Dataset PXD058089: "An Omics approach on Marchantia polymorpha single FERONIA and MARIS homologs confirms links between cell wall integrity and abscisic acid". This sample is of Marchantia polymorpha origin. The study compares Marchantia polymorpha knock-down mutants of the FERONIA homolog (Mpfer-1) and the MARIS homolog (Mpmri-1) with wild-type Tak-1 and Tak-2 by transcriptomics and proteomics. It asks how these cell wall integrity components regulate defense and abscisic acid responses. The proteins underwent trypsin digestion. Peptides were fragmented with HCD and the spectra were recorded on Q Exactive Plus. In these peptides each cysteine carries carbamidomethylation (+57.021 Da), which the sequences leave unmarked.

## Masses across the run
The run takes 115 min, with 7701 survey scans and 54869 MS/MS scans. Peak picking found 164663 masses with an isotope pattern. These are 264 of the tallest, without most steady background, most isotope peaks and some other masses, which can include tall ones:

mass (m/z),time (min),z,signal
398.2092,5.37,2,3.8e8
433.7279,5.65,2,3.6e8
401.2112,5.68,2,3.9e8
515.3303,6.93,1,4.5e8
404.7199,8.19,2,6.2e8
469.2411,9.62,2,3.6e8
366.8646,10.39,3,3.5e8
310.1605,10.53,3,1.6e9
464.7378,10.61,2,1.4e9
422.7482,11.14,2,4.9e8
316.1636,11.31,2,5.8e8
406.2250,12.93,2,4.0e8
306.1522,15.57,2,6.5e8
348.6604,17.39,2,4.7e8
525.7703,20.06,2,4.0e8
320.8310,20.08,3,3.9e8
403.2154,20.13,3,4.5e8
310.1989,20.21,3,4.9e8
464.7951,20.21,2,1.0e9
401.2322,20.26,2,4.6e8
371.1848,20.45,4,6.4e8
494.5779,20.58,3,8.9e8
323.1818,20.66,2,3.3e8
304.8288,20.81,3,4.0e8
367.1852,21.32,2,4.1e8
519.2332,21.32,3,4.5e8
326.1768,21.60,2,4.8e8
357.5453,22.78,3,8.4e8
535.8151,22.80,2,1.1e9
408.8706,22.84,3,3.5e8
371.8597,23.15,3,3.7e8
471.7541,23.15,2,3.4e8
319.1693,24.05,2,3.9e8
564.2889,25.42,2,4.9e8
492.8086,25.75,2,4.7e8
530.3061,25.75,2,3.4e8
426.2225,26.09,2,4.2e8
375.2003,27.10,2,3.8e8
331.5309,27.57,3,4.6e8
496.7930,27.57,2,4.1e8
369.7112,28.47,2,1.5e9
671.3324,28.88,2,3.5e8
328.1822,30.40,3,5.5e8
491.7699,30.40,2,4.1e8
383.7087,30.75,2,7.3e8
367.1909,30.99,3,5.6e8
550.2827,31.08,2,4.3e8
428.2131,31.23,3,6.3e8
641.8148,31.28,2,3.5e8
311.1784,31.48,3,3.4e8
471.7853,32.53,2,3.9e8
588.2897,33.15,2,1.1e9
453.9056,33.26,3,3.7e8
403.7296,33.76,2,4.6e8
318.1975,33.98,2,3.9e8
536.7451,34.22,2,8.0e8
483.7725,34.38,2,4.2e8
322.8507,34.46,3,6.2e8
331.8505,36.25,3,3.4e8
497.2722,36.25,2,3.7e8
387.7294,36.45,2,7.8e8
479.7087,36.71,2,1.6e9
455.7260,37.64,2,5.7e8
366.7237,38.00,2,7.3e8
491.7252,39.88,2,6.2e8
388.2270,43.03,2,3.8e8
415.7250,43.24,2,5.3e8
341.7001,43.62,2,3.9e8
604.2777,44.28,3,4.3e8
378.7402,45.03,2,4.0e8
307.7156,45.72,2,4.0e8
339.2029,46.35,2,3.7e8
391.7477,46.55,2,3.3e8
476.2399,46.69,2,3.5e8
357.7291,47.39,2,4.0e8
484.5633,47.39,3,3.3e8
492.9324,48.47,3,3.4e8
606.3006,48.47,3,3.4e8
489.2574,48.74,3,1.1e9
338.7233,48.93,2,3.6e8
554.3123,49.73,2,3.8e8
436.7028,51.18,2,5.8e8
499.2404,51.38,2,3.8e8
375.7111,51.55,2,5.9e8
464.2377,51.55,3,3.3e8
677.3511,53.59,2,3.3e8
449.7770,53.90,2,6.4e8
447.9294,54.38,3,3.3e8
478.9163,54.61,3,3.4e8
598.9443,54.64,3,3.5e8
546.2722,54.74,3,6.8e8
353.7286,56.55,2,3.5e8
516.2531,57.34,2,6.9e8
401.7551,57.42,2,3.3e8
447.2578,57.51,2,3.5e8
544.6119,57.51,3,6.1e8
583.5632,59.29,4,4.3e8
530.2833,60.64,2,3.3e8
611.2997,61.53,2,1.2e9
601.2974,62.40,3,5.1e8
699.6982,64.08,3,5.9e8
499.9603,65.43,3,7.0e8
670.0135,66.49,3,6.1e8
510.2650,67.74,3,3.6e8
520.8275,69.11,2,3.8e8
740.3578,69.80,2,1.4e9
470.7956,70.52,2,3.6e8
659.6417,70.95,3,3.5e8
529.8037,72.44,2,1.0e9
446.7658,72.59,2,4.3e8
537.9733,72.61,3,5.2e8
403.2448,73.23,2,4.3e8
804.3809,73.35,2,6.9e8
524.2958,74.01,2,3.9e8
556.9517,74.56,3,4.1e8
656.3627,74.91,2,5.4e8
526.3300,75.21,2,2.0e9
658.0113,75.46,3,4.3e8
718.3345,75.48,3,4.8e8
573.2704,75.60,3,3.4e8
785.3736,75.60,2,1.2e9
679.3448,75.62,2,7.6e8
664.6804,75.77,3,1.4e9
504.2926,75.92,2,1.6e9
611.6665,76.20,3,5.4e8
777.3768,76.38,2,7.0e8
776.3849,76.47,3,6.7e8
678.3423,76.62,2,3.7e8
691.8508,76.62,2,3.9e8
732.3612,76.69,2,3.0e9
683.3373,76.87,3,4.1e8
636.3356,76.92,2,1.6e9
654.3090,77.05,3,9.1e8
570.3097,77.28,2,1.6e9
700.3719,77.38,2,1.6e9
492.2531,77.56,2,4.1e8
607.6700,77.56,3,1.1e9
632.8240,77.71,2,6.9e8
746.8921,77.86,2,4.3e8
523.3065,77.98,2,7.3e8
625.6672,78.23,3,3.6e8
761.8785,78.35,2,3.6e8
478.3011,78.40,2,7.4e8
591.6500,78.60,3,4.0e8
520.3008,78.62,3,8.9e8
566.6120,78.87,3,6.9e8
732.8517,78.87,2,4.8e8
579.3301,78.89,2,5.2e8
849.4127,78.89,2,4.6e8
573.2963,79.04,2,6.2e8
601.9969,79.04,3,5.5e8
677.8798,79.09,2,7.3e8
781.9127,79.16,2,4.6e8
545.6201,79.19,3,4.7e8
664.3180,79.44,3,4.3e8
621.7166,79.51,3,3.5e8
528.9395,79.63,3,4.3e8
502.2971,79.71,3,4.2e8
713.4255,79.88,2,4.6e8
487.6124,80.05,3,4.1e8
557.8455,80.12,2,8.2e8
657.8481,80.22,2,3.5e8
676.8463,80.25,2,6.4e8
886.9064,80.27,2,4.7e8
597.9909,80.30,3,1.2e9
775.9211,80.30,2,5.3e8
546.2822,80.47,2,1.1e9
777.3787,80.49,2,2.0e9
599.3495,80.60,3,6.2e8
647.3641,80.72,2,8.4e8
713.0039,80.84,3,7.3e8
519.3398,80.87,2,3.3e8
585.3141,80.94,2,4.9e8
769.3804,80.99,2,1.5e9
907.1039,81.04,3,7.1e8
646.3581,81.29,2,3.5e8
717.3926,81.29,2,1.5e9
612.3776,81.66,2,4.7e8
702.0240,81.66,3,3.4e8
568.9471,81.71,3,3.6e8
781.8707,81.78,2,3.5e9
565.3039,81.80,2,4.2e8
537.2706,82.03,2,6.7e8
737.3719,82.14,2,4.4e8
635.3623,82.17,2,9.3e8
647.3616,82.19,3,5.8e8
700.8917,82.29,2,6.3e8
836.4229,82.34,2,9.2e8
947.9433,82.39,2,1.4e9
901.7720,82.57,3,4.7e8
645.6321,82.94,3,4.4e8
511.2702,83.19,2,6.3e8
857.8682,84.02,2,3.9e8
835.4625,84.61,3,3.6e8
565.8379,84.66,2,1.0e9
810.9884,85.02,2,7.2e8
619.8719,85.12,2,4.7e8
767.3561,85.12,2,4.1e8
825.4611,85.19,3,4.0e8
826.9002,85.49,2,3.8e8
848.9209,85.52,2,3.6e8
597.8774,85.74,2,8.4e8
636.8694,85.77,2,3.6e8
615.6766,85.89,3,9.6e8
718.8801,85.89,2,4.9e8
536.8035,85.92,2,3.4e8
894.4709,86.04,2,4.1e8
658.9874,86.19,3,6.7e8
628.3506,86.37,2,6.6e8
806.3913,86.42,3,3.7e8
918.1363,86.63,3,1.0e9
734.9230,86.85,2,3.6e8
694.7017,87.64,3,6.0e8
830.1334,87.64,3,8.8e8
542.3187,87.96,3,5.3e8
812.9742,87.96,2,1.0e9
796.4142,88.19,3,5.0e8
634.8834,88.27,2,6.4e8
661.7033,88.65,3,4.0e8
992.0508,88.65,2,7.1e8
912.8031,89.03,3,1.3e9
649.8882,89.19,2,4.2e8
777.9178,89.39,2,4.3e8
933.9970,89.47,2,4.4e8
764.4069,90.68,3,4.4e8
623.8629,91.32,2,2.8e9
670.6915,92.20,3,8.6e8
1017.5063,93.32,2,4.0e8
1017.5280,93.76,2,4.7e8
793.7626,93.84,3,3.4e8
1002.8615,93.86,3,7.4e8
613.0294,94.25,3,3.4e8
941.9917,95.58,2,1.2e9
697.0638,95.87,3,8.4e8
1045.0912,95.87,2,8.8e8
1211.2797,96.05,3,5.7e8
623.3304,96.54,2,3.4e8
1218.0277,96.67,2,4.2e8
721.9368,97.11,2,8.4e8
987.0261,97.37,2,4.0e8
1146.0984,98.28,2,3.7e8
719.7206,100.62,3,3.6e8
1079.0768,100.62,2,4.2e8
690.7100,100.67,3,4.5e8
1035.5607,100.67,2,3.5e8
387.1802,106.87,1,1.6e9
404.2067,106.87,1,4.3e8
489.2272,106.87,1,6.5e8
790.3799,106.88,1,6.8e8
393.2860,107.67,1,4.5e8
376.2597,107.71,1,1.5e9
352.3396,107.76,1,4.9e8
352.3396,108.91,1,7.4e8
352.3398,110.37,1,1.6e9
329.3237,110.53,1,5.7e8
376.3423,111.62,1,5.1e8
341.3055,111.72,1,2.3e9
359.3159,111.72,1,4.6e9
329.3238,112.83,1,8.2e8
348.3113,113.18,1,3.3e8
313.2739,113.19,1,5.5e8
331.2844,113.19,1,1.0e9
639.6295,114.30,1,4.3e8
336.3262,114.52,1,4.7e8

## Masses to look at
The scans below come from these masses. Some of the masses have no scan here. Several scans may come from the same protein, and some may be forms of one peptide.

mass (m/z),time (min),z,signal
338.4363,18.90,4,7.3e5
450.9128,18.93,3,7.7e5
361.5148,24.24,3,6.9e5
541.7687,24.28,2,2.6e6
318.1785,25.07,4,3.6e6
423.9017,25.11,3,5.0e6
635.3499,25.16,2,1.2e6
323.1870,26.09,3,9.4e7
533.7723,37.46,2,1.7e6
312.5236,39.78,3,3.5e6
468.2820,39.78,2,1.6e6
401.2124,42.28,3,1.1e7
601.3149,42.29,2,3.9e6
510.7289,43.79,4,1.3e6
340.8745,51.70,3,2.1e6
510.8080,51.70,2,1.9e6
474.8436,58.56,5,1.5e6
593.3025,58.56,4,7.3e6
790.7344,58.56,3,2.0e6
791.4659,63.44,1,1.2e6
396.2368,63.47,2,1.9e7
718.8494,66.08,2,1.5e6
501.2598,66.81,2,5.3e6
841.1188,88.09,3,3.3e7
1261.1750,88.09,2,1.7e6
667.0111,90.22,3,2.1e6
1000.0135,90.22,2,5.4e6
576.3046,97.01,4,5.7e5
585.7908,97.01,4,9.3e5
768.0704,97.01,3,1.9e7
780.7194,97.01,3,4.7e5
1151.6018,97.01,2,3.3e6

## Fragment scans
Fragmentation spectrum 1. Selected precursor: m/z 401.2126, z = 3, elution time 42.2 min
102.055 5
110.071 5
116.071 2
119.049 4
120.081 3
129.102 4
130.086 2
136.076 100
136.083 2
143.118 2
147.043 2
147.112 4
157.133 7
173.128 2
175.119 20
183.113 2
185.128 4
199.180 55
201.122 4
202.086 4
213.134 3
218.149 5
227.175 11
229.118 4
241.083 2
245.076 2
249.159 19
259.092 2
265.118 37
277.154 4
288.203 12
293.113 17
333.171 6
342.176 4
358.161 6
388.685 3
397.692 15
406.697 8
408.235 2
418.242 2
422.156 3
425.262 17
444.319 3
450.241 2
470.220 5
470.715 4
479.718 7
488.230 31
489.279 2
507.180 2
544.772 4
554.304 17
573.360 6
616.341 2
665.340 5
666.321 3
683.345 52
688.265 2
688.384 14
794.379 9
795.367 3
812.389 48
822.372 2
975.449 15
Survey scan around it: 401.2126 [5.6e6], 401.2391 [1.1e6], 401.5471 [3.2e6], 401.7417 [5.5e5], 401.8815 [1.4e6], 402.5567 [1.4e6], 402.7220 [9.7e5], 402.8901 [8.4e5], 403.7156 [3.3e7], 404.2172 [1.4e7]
Leading candidate: IIYEEEHLR (99%)
From: Uncharacterized protein (AXG93_1923s1420, A0A176VFL1)
Fragment matches:
175.119  y1
288.203  y2
425.262  y3
213.134  y3++
554.304  y4
683.345  y5
342.176  y5++
812.389  y6
406.697  y6++
975.449  y7
488.230  y7++
544.772  y8++
227.175  b2
408.235  y3-NH3
665.340  y5-H2O
666.321  y5-NH3
333.171  y5-H2O++
794.379  y6-H2O
795.367  y6-NH3
397.692  y6-H2O++
479.718  y7-NH3++
199.180  a2
241.083  int(EE-H2O)
249.159  int(IY-CO)
259.092  int(EE)
265.118  int(YE-CO)
277.154  int(IY)
293.113  int(YE)
422.156  int(YEE)
102.055  imm(E)
110.071  imm(H)
136.076  imm(Y)

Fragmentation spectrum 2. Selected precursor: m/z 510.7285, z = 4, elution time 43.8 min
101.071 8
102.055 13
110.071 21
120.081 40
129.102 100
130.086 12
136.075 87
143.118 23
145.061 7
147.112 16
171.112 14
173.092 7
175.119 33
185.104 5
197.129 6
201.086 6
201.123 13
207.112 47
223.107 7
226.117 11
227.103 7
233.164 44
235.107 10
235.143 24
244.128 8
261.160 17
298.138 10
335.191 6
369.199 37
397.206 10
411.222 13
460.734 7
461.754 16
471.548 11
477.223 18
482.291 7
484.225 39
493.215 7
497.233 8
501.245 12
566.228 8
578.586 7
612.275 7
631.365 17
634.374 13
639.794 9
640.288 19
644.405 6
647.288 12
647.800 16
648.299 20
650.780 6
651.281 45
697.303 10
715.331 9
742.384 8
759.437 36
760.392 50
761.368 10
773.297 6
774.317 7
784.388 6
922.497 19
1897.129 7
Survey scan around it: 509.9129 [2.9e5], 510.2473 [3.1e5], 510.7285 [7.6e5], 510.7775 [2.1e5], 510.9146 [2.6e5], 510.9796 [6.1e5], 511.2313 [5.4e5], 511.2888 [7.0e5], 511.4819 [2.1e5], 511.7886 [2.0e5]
Leading candidate: N(deam)GVEVHHINYDNYDGHR (70%) or NGVEVHHIN(deam)YDNYDGHR (5%)
The doubt is over which residue is modified.
From: Uncharacterized protein (AXG93_1923s1420, A0A176VFL1), if the peptide is right
Fragment matches (best match):
175.119  y1
369.199  y3
185.104  y3++
484.225  y4
647.288  y5
501.245  b9++
640.288  b11++
697.303  b12++
145.061  a2
244.128  a3
102.055  imm(E)
110.071  imm(H)
136.075  imm(Y)

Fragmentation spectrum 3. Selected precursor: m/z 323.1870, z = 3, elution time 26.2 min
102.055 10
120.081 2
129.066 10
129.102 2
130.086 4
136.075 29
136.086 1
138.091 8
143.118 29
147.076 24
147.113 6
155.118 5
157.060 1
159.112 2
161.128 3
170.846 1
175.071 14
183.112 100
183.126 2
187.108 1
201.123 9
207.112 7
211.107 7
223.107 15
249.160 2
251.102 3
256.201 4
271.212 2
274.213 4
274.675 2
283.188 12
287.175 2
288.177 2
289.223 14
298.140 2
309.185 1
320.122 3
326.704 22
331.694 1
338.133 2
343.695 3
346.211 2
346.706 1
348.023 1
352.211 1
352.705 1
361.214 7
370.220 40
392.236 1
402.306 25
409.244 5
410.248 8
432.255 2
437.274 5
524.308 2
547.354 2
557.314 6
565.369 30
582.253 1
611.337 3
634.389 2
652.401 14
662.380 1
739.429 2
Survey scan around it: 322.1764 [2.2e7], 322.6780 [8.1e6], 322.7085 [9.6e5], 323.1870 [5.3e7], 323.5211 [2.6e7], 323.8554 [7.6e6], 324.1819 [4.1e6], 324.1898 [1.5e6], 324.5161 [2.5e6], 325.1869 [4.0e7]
Leading candidate: no reliable match

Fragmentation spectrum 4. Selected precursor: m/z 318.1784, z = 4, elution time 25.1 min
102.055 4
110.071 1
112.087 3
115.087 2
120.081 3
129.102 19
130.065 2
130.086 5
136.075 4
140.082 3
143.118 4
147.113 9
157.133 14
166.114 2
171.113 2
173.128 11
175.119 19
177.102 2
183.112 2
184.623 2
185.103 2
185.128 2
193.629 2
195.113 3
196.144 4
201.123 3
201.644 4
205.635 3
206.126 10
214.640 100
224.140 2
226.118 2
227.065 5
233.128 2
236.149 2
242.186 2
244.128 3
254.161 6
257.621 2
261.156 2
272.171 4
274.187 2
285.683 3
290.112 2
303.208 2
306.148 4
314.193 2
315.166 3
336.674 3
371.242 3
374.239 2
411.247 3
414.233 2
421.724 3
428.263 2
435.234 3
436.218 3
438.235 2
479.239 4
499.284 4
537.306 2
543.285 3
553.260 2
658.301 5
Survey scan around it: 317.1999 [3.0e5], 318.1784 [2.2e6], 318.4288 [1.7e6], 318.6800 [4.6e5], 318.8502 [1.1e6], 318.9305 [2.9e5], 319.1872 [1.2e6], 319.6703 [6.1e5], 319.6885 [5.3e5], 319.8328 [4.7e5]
Leading candidate: AIKDAVEDPRR (99%)
From: dihydrolipoyllysine-residue succinyltransferase (AXG93_3426s1290, A0A176VF59)
Fragment matches:
175.119  y1
166.114  y2++
214.640  y3++
336.674  y5++
479.239  y8++
543.285  y9++
185.128  b2
499.284  b5
314.193  y2-NH3
411.247  y3-NH3
206.126  y3-NH3++
157.133  a2
143.118  int(AV-CO)
171.113  int(AV)
242.186  int(IK)
244.128  int(KD)
254.161  int(PR)
315.166  int(KDA)
414.233  int(KDAV)
102.055  imm(E)
112.087  imm(R-NH3)

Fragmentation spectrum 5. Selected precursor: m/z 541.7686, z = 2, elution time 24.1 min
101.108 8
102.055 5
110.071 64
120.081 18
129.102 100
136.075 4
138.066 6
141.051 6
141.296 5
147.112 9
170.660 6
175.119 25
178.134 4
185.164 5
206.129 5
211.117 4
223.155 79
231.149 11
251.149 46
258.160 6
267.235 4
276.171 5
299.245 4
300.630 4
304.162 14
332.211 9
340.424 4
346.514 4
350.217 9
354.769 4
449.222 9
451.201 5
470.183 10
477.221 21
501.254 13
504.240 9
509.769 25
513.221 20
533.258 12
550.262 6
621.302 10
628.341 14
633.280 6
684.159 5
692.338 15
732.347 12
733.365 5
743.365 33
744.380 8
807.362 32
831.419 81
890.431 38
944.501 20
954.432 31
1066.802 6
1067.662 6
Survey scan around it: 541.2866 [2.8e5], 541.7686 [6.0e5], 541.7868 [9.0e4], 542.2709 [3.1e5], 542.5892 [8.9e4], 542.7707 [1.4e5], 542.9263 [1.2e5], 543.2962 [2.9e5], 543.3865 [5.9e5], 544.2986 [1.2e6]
Leading candidate: KFDAAVM(ox)ER (99%)
From: Uncharacterized protein (AXG93_1923s1420, A0A176VFL1)
Fragment matches:
175.119  y1
304.162  y2
451.201  y3
550.262  y4
621.302  y5
692.338  y6
807.362  y7
954.432  y8
276.171  b2
628.341  y6-CH4SO
743.365  y7-CH4SO
890.431  y8-CH4SO
258.160  b2-H2O
101.108  a1
509.769  precursor-CH4SO++
533.258  precursor-NH3++
102.055  imm(E)
120.081  imm(F)
Another precursor seems to contribute: HIVVEAEER (2+, m/z 541.29): b2 251.149, b3 350.217, y4 504.240, y5 633.280, y6 732.347, y7 831.419, y8 944.501

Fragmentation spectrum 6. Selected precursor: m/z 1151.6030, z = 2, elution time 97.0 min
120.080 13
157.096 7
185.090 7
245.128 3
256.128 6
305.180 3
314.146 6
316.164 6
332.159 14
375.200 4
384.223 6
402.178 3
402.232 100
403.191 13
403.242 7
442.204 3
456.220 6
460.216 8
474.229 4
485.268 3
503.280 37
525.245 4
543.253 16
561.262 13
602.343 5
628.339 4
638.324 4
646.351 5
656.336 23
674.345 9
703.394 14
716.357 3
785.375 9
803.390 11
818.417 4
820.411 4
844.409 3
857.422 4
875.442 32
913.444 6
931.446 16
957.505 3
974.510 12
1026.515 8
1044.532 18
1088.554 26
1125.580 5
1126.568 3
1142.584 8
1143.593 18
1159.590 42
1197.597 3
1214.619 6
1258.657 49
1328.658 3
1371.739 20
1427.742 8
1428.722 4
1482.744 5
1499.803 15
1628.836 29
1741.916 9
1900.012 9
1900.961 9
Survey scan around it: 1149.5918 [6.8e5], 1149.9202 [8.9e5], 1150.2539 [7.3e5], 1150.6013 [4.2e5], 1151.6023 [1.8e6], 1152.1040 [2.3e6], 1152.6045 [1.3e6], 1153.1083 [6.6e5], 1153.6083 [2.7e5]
Leading candidate: SPFAGTIEQIVANVGDTVTPGTK (99%)
From: dihydrolipoyllysine-residue succinyltransferase (AXG93_3426s1290, A0A176VF59)
Fragment matches:
305.180  y3
402.232  y4
503.280  y5
602.343  y6
703.394  y7
818.417  y8
875.442  y9
974.510  y10
1088.554  y11
1159.590  y12
1258.657  y13
1371.739  y14
1499.803  y15
1628.836  y16
1741.916  y17
1900.012  y19
185.090  b2
332.159  b3
403.191  b4
460.216  b5
561.262  b6
674.345  b7
803.390  b8
931.446  b9
1044.532  b10
1143.593  b11
1214.619  b12
1328.658  b13
1427.742  b14
1900.961  b19
384.223  y4-H2O
485.268  y5-H2O
857.422  y9-H2O
314.146  b3-H2O
442.204  b5-H2O
543.253  b6-H2O
656.336  b7-H2O
785.375  b8-H2O
913.444  b9-H2O
1026.515  b10-H2O
1125.580  b11-H2O
1126.568  b11-NH3
1197.597  b12-NH3
157.096  a2
375.200  a4
646.351  a7
1142.584  precursor-H2O++
245.128  int(PF)
256.128  int(TPG)
316.164  int(PFA)
474.229  int(PFAGT)
120.080  imm(F)

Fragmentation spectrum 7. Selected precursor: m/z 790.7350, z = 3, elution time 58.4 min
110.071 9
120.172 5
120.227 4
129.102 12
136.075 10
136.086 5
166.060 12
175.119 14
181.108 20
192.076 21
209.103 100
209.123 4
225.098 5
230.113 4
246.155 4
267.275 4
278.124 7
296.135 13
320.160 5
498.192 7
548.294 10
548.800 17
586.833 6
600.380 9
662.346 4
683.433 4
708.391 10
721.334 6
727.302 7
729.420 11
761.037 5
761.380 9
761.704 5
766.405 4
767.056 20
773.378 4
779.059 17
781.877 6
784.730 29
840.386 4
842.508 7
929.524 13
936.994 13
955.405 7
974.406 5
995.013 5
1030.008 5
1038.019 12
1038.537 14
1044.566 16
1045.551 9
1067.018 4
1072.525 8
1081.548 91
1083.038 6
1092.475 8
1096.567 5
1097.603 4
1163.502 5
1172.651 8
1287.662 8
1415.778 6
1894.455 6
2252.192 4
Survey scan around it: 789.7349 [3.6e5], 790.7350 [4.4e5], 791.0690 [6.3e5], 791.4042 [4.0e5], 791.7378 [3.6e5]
Leading candidate: AHSSDTQIDKDKDSIELQLAR (99%)
From: Uncharacterized protein (AXG93_1923s1420, A0A176VFL1)
Fragment matches:
175.119  y1
246.155  y2
600.380  y5
729.420  y6
842.508  y7
929.524  y8
1044.566  y9
1172.651  y10
586.833  y10++
1415.778  y12
708.391  y12++
936.994  y16++
1038.019  y18++
1081.548  y19++
767.056  y20+++
209.103  b2
296.135  b3
498.192  b5
727.302  b7
840.386  b8
955.405  b9
721.334  b13++
1072.525  y19-H2O++
278.124  b3-H2O
181.108  a2
784.730  precursor-H2O+++
225.098  int(HS)
230.113  int(TQ)
110.071  imm(H)

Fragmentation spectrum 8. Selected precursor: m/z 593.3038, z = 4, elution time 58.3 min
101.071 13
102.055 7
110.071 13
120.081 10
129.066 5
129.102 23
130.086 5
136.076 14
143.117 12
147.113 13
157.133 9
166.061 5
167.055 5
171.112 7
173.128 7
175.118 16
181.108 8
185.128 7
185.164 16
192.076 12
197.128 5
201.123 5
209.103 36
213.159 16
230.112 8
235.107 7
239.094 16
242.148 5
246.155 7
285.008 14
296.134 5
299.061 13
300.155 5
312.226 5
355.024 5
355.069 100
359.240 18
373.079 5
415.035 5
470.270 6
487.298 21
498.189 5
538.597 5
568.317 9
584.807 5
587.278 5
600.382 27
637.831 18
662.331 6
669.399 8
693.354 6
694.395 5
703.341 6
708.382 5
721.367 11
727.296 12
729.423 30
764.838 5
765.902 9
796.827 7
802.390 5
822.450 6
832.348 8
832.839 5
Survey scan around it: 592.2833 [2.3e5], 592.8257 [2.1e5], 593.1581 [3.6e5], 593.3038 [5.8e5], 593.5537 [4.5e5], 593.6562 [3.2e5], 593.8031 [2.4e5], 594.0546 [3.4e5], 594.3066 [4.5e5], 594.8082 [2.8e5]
The same neutral mass as scan 7, at another charge and at about the same time. The peaks in common include scan 7's b2, b3, b5, b7, y1, y2, y5 and y6.
Leading candidate: AHSSDTQIDKDKDSIELQLAR (99%)
From: Uncharacterized protein (AXG93_1923s1420, A0A176VFL1)
Fragment matches:
175.118  y1
246.155  y2
359.240  y3
487.298  y4
600.382  y5
729.423  y6
765.902  y13++
822.450  y14++
721.367  y19+++
209.103  b2
296.134  b3
498.189  b5
727.296  b7
764.838  b14++
470.270  y4-NH3
181.108  a2
101.071  imm(Q)
102.055  imm(E)
110.071  imm(H)

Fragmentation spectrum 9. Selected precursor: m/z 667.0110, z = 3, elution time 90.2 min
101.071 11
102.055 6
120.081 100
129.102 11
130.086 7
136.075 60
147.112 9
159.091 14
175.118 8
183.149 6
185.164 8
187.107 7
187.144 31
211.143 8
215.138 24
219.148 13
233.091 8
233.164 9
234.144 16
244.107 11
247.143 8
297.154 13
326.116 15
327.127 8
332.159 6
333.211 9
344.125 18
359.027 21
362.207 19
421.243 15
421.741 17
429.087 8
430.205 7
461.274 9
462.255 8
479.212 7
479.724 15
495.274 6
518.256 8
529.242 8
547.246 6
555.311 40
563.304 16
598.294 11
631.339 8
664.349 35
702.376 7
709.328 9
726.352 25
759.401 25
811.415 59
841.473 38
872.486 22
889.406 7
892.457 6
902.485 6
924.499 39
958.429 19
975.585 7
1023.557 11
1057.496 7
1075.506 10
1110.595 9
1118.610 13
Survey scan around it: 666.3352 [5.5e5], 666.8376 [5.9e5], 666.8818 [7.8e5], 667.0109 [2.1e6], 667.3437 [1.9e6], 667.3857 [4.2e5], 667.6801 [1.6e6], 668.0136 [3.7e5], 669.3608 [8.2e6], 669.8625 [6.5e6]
Leading candidate: WGVSPAQYSVIFTTEVSK (99%)
From: Large ribosomal subunit protein uL4c (AXG93_461s1150, A0A176VDM4)
Fragment matches:
147.112  y1
234.144  y2
333.211  y3
462.255  y4
563.304  y5
664.349  y6
811.415  y7
924.499  y8
1023.557  y9
1110.595  y10
244.107  b2
430.205  b4
598.294  b6
726.352  b7
889.406  b8
1075.506  b10
129.102  y1-H2O
130.086  y1-NH3
709.328  b7-NH3
958.429  b9-H2O
1057.496  b10-H2O
187.107  int(VS)
297.154  int(PAQ)
479.212  int(FTTE)
547.246  int(PAQYS)
101.071  imm(Q)
102.055  imm(E)
120.081  imm(F)
136.075  imm(Y)
159.091  imm(W)
Another precursor seems to contribute: TIFVLGFPPDVK (2+, m/z 666.88): b2 215.138, b3 362.207, b4 461.274, y5 555.311, y6 702.376, y7 759.401, y8 872.486

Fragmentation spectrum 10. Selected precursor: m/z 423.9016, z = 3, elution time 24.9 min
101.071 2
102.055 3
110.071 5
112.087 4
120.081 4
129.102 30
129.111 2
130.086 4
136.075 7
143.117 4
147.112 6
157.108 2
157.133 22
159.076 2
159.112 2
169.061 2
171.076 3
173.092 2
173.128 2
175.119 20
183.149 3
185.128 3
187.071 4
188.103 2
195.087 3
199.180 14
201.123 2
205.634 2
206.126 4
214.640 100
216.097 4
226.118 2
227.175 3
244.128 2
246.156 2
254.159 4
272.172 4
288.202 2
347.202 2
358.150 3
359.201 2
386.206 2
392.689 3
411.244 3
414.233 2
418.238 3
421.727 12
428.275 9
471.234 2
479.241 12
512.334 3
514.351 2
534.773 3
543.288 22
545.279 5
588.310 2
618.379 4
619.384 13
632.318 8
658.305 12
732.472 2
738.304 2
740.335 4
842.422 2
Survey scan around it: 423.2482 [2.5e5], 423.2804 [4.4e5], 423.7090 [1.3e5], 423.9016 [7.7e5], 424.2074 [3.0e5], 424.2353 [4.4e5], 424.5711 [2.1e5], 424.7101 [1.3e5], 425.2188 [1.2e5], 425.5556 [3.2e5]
The same neutral mass as scan 4, in a different charge state and at about the same time. The peaks in common include scan 4's b2, y1, y3++, y8++ and y9++.
Leading candidate: AIKDAVEDPRR (99%)
From: dihydrolipoyllysine-residue succinyltransferase (AXG93_3426s1290, A0A176VF59)
Fragment matches:
175.119  y1
428.275  y3
214.640  y3++
386.206  y6++
421.727  y7++
479.241  y8++
543.288  y9++
185.128  b2
842.422  b8
157.108  y1-H2O
411.244  y3-NH3
206.126  y3-NH3++
534.773  y9-NH3++
157.133  a2
159.076  int(DA-CO)
187.071  int(DA)
244.128  int(KD)
254.159  int(PR)
414.233  int(KDAV)
102.055  imm(E)
112.087  imm(R-NH3)

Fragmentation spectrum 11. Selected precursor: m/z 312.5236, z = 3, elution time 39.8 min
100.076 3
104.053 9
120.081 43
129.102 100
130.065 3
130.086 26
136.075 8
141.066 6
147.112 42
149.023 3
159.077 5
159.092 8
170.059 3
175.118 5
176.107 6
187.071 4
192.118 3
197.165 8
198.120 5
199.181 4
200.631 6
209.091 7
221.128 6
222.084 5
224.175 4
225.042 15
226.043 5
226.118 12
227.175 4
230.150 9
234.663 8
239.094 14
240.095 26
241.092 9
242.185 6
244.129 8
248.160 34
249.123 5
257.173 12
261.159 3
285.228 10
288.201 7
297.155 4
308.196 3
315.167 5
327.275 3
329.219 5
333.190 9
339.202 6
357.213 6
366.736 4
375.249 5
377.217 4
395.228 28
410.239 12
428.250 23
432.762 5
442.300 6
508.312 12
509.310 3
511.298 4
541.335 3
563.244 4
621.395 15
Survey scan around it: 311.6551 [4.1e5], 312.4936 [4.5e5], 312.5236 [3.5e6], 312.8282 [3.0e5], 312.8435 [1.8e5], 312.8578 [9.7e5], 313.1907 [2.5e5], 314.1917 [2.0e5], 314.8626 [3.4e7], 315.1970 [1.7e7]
Leading candidate: ADKLLFTK (99%)
From: Large ribosomal subunit protein uL4c (AXG93_461s1150, A0A176VDM4)
Fragment matches:
147.112  y1
248.160  y2
395.228  y3
198.120  y3++
508.312  y4
621.395  y5
375.249  y6++
432.762  y7++
187.071  b2
315.167  b3
428.250  b4
541.335  b5
129.102  y1-H2O
130.086  y1-NH3
230.150  y2-H2O
377.217  y3-H2O
366.736  y6-NH3++
297.155  b3-H2O
410.239  b4-H2O
159.077  a2
199.181  int(LL-CO)
221.128  int(FT-CO)
227.175  int(LL)
242.185  int(KL)
244.129  int(DK)
249.123  int(FT)
261.159  int(LF)
357.213  int(DKL)
120.081  imm(F)

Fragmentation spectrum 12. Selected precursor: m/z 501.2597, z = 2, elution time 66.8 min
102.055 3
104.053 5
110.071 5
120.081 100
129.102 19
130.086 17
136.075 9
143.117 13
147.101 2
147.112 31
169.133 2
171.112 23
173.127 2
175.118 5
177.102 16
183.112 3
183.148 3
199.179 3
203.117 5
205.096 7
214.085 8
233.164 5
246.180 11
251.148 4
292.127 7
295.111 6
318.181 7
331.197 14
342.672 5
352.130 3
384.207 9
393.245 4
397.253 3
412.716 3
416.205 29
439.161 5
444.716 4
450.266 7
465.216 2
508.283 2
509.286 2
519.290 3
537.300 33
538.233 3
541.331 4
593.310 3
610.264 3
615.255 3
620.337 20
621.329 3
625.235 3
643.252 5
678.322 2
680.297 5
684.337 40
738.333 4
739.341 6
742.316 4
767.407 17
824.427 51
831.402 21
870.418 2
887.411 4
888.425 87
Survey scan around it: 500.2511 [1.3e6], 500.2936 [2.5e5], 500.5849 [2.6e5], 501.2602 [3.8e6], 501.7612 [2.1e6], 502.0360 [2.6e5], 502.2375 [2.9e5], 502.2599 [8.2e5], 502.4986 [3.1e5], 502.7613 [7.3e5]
Leading candidate: LGFM(ox)SGFVK (99%)
From: dihydrolipoyllysine-residue succinyltransferase (AXG93_3426s1290, A0A176VF59)
Fragment matches:
147.112  y1
246.180  y2
393.245  y3
450.266  y4
537.300  y5
684.337  y6
342.672  y6++
831.402  y7
416.205  y7++
888.425  y8
444.716  y8++
171.112  b2
318.181  b3
465.216  b4
129.102  y1-H2O
130.086  y1-NH3
519.290  y5-H2O
620.337  y6-CH4SO
767.407  y7-CH4SO
384.207  y7-CH4SO++
824.427  y8-CH4SO
870.418  y8-H2O
412.716  y8-CH4SO++
143.117  a2
177.102  int(GF-CO)
205.096  int(GF)
292.127  int(SGF)
295.111  int(FM(ox))
352.130  int(GFM(ox))
439.161  int(GFM(ox)S)
104.053  imm(M)
120.081  imm(F)

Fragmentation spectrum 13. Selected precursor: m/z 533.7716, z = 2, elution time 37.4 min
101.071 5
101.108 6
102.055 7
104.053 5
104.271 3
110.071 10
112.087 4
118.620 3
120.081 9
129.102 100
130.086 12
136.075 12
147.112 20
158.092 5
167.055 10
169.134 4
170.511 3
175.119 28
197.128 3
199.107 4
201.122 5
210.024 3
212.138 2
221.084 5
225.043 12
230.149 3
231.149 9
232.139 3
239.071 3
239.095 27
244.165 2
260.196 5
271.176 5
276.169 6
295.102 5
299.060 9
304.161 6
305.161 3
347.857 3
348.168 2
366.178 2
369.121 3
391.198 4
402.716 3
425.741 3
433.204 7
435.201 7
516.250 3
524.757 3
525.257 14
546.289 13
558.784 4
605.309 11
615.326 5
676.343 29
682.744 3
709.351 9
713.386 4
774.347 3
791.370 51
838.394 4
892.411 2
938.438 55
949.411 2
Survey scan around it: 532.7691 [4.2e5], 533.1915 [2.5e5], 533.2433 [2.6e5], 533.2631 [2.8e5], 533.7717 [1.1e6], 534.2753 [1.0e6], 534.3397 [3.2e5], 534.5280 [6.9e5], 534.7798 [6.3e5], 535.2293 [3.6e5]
Compared with scan 5, this peptide measures about 15.99 Da lighter. Recurring here: that scan's b2, y1 and y2. Moved by the same mass: scan 5's y3 to 435.201, y5 to 605.309, y6 to 676.343, y7 to 791.370, y8 to 938.438.
Leading candidate: KFDAAVMER (99%)
From: Uncharacterized protein (AXG93_1923s1420, A0A176VFL1)
Fragment matches:
175.119  y1
304.161  y2
435.201  y3
605.309  y5
676.343  y6
791.370  y7
938.438  y8
276.169  b2
391.198  b3
158.092  y1-NH3
774.347  y7-NH3
101.108  a1
525.257  precursor-NH3++
102.055  imm(E)
104.053  imm(M)
112.087  imm(R-NH3)
120.081  imm(F)

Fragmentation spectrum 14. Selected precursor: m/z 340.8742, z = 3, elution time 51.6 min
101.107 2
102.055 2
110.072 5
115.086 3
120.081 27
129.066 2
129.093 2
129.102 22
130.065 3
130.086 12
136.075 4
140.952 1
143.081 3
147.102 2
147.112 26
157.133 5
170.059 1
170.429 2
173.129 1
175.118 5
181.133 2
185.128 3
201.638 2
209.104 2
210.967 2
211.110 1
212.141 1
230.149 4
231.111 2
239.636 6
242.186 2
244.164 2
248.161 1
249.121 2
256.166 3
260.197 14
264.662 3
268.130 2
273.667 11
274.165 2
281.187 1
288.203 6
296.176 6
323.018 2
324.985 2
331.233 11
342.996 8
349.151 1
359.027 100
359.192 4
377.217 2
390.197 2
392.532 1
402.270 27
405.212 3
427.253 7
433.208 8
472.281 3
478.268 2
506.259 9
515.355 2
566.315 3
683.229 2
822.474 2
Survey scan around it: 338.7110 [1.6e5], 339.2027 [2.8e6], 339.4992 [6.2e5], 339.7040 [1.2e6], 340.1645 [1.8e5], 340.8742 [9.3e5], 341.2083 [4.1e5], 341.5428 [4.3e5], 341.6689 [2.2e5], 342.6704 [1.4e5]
Leading candidate: TKEFLAALK (99%)
From: Large ribosomal subunit protein uL4c (AXG93_461s1150, A0A176VDM4)
Fragment matches:
147.112  y1
260.197  y2
331.233  y3
402.270  y4
201.638  y4++
515.355  y5
230.149  b2
359.192  b3
506.259  b4
129.102  y1-H2O
130.086  y1-NH3
242.186  y2-H2O
212.141  b2-H2O
478.268  a4
256.166  int(LAA)
405.212  int(KEF)
101.107  imm(K)
102.055  imm(E)
120.081  imm(F)

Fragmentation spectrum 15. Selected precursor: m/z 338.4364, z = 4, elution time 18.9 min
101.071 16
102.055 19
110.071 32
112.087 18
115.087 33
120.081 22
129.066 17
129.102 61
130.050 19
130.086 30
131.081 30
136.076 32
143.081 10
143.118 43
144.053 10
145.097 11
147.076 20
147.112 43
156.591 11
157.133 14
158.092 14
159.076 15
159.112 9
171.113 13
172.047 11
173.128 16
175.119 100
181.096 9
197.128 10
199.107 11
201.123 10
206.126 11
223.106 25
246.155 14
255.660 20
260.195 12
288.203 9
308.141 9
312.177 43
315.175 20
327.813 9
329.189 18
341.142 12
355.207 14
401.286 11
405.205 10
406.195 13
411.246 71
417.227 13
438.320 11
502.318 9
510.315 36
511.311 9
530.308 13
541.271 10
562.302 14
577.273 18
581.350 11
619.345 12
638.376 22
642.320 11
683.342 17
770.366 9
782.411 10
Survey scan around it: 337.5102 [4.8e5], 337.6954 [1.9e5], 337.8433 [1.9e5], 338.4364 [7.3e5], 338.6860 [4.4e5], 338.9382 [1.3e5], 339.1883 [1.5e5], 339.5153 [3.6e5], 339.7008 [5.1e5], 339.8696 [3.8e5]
Leading candidate: SARPETAGAVVHR (99%)
From: Large ribosomal subunit protein uL4c (AXG93_461s1150, A0A176VDM4)
Fragment matches:
175.119  y1
312.177  y2
156.591  y2++
411.246  y3
206.126  y3++
510.315  y4
255.660  y4++
581.350  y5
638.376  y6
355.207  y7++
159.076  b2
315.175  b3
158.092  b3++
541.271  b5
642.320  b6
770.366  b8
131.081  a2
102.055  imm(E)
110.071  imm(H)
112.087  imm(R-NH3)

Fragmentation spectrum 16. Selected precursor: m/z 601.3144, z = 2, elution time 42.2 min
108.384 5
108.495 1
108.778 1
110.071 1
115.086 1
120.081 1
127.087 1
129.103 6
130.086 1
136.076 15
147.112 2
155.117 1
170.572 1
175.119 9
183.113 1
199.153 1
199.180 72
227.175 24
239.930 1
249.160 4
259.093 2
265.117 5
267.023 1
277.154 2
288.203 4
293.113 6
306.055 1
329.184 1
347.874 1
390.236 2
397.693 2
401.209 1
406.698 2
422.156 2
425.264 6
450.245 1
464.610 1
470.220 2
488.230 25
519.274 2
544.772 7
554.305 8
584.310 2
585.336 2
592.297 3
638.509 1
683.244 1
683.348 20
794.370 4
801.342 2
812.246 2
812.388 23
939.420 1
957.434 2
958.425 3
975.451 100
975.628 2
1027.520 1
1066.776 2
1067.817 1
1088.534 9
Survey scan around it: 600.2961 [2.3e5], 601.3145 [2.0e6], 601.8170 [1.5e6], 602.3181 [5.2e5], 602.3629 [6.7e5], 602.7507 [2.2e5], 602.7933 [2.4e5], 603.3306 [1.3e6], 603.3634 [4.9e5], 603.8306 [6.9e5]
Same neutral mass as scan 1, at another charge and at about the same time. Shared peaks include scan 1's y3, y4, y5, y6, y6++, y7, y7++ and y8++.
Leading candidate: IIYEEEHLR (99%)
From: Uncharacterized protein (AXG93_1923s1420, A0A176VFL1)
Fragment matches:
175.119  y1
288.203  y2
425.264  y3
554.305  y4
683.348  y5
812.388  y6
406.698  y6++
975.451  y7
488.230  y7++
1088.534  y8
544.772  y8++
227.175  b2
390.236  b3
397.693  y6-H2O++
957.434  y7-H2O
958.425  y7-NH3
199.180  a2
249.160  int(IY-CO)
259.093  int(EE)
265.117  int(YE-CO)
277.154  int(IY)
293.113  int(YE)
422.156  int(YEE)
110.071  imm(H)
136.076  imm(Y)

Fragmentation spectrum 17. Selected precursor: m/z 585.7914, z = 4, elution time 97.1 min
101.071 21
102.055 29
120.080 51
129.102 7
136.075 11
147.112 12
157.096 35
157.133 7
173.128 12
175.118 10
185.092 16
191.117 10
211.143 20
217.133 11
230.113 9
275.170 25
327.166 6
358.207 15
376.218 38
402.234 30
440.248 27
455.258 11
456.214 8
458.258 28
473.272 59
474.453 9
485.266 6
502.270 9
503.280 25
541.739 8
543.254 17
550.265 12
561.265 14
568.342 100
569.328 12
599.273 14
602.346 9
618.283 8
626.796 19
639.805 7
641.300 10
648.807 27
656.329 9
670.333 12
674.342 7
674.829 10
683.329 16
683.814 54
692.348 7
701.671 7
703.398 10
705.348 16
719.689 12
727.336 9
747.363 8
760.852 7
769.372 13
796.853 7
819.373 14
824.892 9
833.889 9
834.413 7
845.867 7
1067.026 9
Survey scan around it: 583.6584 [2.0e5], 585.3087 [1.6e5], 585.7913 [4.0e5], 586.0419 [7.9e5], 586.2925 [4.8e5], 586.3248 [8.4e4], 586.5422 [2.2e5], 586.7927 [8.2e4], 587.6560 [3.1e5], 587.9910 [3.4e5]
Compared with scan 6, this peptide measures about 37.95 Da heavier. The peaks in common include that scan's b2, b6, b7, y4, y5, y6 and y7.
Leading candidate: SPFAGTIEQIVANVGDTVTPGTK + a calcium ion in place of two protons (+37.947 Da) (site open) (90%)
From: dihydrolipoyllysine-residue succinyltransferase (AXG93_3426s1290, A0A176VF59)
Fragment matches:
147.112  y1
402.234  y4
503.280  y5
602.346  y6
703.398  y7
599.273  y12++
648.807  y13++
705.348  y14++
769.372  y15++
833.889  y16++
185.092  b2
561.265  b6
674.342  b7
129.102  y1-H2O
485.266  y5-H2O
639.805  y13-H2O++
824.892  y16-H2O++
543.254  b6-H2O
656.329  b7-H2O
157.096  a2
230.113  int(AGT)
101.071  imm(Q)
102.055  imm(E)
120.080  imm(F)

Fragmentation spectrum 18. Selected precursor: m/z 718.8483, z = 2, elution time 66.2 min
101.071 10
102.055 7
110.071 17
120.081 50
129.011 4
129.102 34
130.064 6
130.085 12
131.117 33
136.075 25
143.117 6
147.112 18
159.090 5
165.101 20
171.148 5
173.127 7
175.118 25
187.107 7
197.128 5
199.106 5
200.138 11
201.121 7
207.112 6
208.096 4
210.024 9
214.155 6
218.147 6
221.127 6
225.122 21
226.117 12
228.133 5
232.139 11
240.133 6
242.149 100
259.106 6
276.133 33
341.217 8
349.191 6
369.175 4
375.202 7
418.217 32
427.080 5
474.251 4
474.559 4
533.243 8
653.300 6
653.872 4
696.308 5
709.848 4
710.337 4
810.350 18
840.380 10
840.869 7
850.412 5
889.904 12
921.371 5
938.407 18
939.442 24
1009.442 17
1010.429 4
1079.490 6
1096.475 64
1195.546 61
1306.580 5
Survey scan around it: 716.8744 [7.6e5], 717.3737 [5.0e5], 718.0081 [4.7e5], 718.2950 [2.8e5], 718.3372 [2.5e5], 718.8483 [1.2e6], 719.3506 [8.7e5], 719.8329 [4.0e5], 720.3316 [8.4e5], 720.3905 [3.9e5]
Leading candidate: LQVSAQNYDWGR (99%)
From: mannose-6-phosphate isomerase (MARPO_0082s0088, A0A2R6WKB4)
Fragment matches:
175.118  y1
232.139  y2
418.217  y3
533.243  y4
696.308  y5
810.350  y6
938.407  y7
1009.442  y8
1096.475  y9
1195.546  y10
242.149  b2
341.217  b3
1306.580  y11-NH3
653.300  y11-H2O++
225.122  b2-NH3
214.155  a2
709.848  precursor-H2O++
710.337  precursor-NH3++
187.107  int(VS)
200.138  int(QV-CO)
228.133  int(QV)
101.071  imm(Q)
136.075  imm(Y)
159.090  imm(W)

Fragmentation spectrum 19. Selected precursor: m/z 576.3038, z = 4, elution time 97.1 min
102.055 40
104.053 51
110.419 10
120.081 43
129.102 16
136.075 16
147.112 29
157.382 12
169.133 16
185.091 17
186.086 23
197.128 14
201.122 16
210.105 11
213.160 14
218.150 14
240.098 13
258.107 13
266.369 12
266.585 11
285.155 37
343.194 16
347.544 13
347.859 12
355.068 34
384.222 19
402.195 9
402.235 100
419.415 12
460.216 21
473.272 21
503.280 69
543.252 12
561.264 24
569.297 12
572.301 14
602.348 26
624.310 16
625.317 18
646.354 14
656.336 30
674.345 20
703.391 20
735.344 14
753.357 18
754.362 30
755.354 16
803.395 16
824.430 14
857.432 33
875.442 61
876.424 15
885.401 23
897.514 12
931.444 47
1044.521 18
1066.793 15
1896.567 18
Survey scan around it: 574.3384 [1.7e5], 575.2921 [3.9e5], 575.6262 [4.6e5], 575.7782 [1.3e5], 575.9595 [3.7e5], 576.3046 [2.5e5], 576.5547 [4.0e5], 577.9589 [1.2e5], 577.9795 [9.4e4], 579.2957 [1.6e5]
The same neutral mass as scan 6, at another charge and at about the same time. The peaks in common include scan 6's b8, b9, b10, y4, y5, y6, y7 and y9.
Leading candidate: SPFAGTIEQIVANVGDTVTPGTK (99%)
From: dihydrolipoyllysine-residue succinyltransferase (AXG93_3426s1290, A0A176VF59)
Fragment matches:
147.112  y1
402.235  y4
503.280  y5
602.348  y6
703.391  y7
875.442  y9
185.091  b2
460.216  b5
561.264  b6
674.345  b7
803.395  b8
931.444  b9
1044.521  b10
129.102  y1-H2O
384.222  y4-H2O
343.194  y7-H2O++
857.432  y9-H2O
543.252  b6-H2O
656.336  b7-H2O
646.354  a7
186.086  int(AN)
201.122  int(TV)
213.160  int(IV)
240.098  int(EQ-H2O)
258.107  int(EQ)
285.155  int(VAN)
102.055  imm(E)
120.081  imm(F)

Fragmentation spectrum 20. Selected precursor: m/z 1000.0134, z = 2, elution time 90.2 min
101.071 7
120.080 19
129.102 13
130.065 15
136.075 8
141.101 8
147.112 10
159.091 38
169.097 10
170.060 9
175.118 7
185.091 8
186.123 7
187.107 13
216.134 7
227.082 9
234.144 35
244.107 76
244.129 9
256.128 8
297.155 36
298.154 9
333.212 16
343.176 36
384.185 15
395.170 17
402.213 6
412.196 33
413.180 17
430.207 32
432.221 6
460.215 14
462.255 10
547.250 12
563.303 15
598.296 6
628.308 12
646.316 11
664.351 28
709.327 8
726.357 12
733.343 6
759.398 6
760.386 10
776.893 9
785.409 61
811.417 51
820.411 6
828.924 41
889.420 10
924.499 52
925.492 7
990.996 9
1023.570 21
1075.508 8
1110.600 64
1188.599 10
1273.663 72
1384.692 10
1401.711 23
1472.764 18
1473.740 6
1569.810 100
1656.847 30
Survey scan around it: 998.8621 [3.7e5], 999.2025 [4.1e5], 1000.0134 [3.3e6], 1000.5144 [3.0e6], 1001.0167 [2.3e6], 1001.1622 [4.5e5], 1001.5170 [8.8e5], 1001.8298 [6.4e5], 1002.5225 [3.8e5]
The same neutral mass as scan 9, at another charge and at about the same time. The peaks in common include scan 9's y3, y4, y5, y6, y7, y8, y9 and y10.
Leading candidate: WGVSPAQYSVIFTTEVSK (99%)
From: Large ribosomal subunit protein uL4c (AXG93_461s1150, A0A176VDM4)
Fragment matches:
147.112  y1
234.144  y2
333.212  y3
462.255  y4
563.303  y5
664.351  y6
811.417  y7
924.499  y8
1023.570  y9
1110.600  y10
1273.663  y11
1401.711  y12
1472.764  y13
1569.810  y14
785.409  y14++
1656.847  y15
828.924  y15++
244.107  b2
343.176  b3
430.207  b4
598.296  b6
726.357  b7
889.420  b8
1075.508  b10
1188.599  b11
129.102  y1-H2O
216.134  y2-H2O
1384.692  y12-NH3
776.893  y14-NH3++
820.411  y15-NH3++
412.196  b4-H2O
709.327  b7-NH3
402.213  a4
990.996  precursor-H2O++
141.101  int(PA-CO)
169.097  int(PA)
185.091  int(SP)
187.107  int(VS)
244.129  int(GVS)
256.128  int(SPA)
297.155  int(PAQ)
384.185  int(SPAQ)
460.215  int(PAQY)
547.250  int(PAQYS)
646.316  int(PAQYSV)
101.071  imm(Q)
120.080  imm(F)
136.075  imm(Y)
159.091  imm(W)

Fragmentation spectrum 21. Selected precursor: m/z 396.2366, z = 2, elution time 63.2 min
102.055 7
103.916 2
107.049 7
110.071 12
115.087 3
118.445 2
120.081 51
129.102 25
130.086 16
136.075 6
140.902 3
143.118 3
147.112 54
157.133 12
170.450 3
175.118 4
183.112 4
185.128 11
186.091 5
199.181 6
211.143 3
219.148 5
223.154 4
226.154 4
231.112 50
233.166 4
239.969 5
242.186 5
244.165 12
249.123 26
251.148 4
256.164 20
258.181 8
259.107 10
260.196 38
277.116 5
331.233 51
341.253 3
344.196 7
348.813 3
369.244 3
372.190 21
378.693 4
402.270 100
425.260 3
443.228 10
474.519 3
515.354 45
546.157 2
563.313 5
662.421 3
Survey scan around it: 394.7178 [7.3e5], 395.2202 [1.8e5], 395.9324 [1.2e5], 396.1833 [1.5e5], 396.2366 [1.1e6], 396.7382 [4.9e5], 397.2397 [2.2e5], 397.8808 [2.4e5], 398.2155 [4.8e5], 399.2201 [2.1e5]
Compared with scan 14, the neutral mass is about 229.14 Da lighter. Recurring here: scan 14's y1, y2, y3, y4 and y5. Moved by the same mass: scan 14's b4 to 277.116 (b2 here).
Leading candidate: EFLAALK (99%)
From: Large ribosomal subunit protein uL4c (AXG93_461s1150, A0A176VDM4)
Fragment matches:
147.112  y1
260.196  y2
331.233  y3
402.270  y4
515.354  y5
258.181  y5++
662.421  y6
277.116  b2
129.102  y1-H2O
130.086  y1-NH3
242.186  y2-H2O
259.107  b2-H2O
372.190  b3-H2O
443.228  b4-H2O
102.055  a1
249.123  a2
157.133  int(LA-CO)
185.128  int(LA)
256.164  int(LAA)
120.081  imm(F)

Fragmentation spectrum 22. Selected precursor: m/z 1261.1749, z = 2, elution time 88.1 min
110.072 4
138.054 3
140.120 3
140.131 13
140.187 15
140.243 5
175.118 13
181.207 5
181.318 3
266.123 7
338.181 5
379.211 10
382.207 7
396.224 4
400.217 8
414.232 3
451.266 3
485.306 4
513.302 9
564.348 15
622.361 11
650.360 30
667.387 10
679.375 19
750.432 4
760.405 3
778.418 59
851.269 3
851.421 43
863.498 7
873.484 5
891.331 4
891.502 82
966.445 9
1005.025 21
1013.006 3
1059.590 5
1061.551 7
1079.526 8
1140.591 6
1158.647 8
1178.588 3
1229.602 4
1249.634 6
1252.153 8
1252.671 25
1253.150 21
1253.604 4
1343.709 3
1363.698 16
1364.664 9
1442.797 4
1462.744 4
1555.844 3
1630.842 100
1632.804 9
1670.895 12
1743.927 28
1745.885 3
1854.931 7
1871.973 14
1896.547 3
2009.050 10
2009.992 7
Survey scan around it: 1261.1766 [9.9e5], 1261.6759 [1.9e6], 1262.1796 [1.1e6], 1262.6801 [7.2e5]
Leading candidate: AAVSALHQLPAVNAVIDGDDIIYR (99%)
From: dihydrolipoyllysine-residue succinyltransferase (AXG93_3426s1290, A0A176VF59)
Fragment matches:
175.118  y1
338.181  y2
451.266  y3
564.348  y4
679.375  y5
851.421  y7
966.445  y8
1079.526  y9
1178.588  y10
1249.634  y11
1363.698  y12
1462.744  y13
1630.842  y15
1743.927  y16
1871.973  y17
2009.050  y18
1005.025  y18++
1061.551  y19++
1140.591  y21++
400.217  b5
513.302  b6
650.360  b7
778.418  b8
891.502  b9
1059.590  b11
1158.647  b12
1442.797  b15
1670.895  b17
1854.931  y17-NH3
382.207  b5-H2O
760.405  b8-H2O
873.484  b9-H2O
485.306  a6
622.361  a7
1252.153  precursor-H2O++
1252.671  precursor-NH3++
266.123  int(HQ)
110.072  imm(H)

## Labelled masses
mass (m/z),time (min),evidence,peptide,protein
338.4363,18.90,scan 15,SARPETAGAVVHR,Large ribosomal subunit protein uL4c (A0A176VDM4)
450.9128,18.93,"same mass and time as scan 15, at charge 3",SARPETAGAVVHR,Large ribosomal subunit protein uL4c (A0A176VDM4)
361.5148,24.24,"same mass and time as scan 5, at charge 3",KFDAAVM(ox)ER,Uncharacterized protein (A0A176VFL1)
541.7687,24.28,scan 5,KFDAAVM(ox)ER,Uncharacterized protein (A0A176VFL1)
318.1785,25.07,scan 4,AIKDAVEDPRR,dihydrolipoyllysine-residue succinyltransferase (A0A176VF59)
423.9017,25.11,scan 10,AIKDAVEDPRR,dihydrolipoyllysine-residue succinyltransferase (A0A176VF59)
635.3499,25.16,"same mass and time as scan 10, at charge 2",AIKDAVEDPRR,dihydrolipoyllysine-residue succinyltransferase (A0A176VF59)
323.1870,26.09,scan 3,unknown,-
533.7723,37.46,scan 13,KFDAAVMER,Uncharacterized protein (A0A176VFL1)
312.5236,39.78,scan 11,ADKLLFTK,Large ribosomal subunit protein uL4c (A0A176VDM4)
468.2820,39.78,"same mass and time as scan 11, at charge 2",ADKLLFTK,Large ribosomal subunit protein uL4c (A0A176VDM4)
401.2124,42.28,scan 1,IIYEEEHLR,Uncharacterized protein (A0A176VFL1)
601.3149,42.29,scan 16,IIYEEEHLR,Uncharacterized protein (A0A176VFL1)
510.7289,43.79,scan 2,N(deam)GVEVHHINYDNYDGHR (uncertain),"Uncharacterized protein (A0A176VFL1), if the peptide is right"
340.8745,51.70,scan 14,TKEFLAALK,Large ribosomal subunit protein uL4c (A0A176VDM4)
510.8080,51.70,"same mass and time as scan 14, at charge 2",TKEFLAALK,Large ribosomal subunit protein uL4c (A0A176VDM4)
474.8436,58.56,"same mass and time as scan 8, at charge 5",AHSSDTQIDKDKDSIELQLAR,Uncharacterized protein (A0A176VFL1)
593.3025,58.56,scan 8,AHSSDTQIDKDKDSIELQLAR,Uncharacterized protein (A0A176VFL1)
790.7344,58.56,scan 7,AHSSDTQIDKDKDSIELQLAR,Uncharacterized protein (A0A176VFL1)
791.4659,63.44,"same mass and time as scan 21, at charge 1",EFLAALK,Large ribosomal subunit protein uL4c (A0A176VDM4)
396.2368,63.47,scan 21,EFLAALK,Large ribosomal subunit protein uL4c (A0A176VDM4)
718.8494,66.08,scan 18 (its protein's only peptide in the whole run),LQVSAQNYDWGR,mannose-6-phosphate isomerase (A0A2R6WKB4) (rests on one peptide)
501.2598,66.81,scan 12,LGFM(ox)SGFVK,dihydrolipoyllysine-residue succinyltransferase (A0A176VF59)
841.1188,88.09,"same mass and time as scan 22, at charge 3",AAVSALHQLPAVNAVIDGDDIIYR,dihydrolipoyllysine-residue succinyltransferase (A0A176VF59)
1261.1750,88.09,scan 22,AAVSALHQLPAVNAVIDGDDIIYR,dihydrolipoyllysine-residue succinyltransferase (A0A176VF59)
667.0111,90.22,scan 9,WGVSPAQYSVIFTTEVSK,Large ribosomal subunit protein uL4c (A0A176VDM4)
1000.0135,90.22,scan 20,WGVSPAQYSVIFTTEVSK,Large ribosomal subunit protein uL4c (A0A176VDM4)
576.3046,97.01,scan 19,SPFAGTIEQIVANVGDTVTPGTK,dihydrolipoyllysine-residue succinyltransferase (A0A176VF59)
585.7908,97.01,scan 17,"SPFAGTIEQIVANVGDTVTPGTK plus a calcium ion in place of two protons (+37.947 Da), site not determined",dihydrolipoyllysine-residue succinyltransferase (A0A176VF59)
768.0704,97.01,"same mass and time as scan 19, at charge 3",SPFAGTIEQIVANVGDTVTPGTK,dihydrolipoyllysine-residue succinyltransferase (A0A176VF59)
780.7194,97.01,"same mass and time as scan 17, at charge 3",SPFAGTIEQIVANVGDTVTPGTK + a calcium ion in place of two protons (+37.947 Da) (site open),dihydrolipoyllysine-residue succinyltransferase (A0A176VF59)
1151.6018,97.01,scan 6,SPFAGTIEQIVANVGDTVTPGTK,dihydrolipoyllysine-residue succinyltransferase (A0A176VF59)

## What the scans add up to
- Scans 1, 5, 7, 8, 13 and 16: 3 peptides of Uncharacterized protein (AXG93_1923s1420, A0A176VFL1). These scans cover residues 114-134, 328-336 and 350-358 of its 512 residues. Scan 2 may belong here too.
- Scans 4, 6, 10, 12, 17, 19 and 22: 4 peptides of dihydrolipoyllysine-residue succinyltransferase (AXG93_3426s1290, A0A176VF59). These scans cover residues 145-167, 295-327 and 453-463 of its 468 residues.
- Scans 9, 11, 14, 15, 20 and 21: 5 peptides of Large ribosomal subunit protein uL4c (AXG93_461s1150, A0A176VDM4). These scans cover residues 79-91, 192-200, 202-219 and 247-254 of its 315 residues.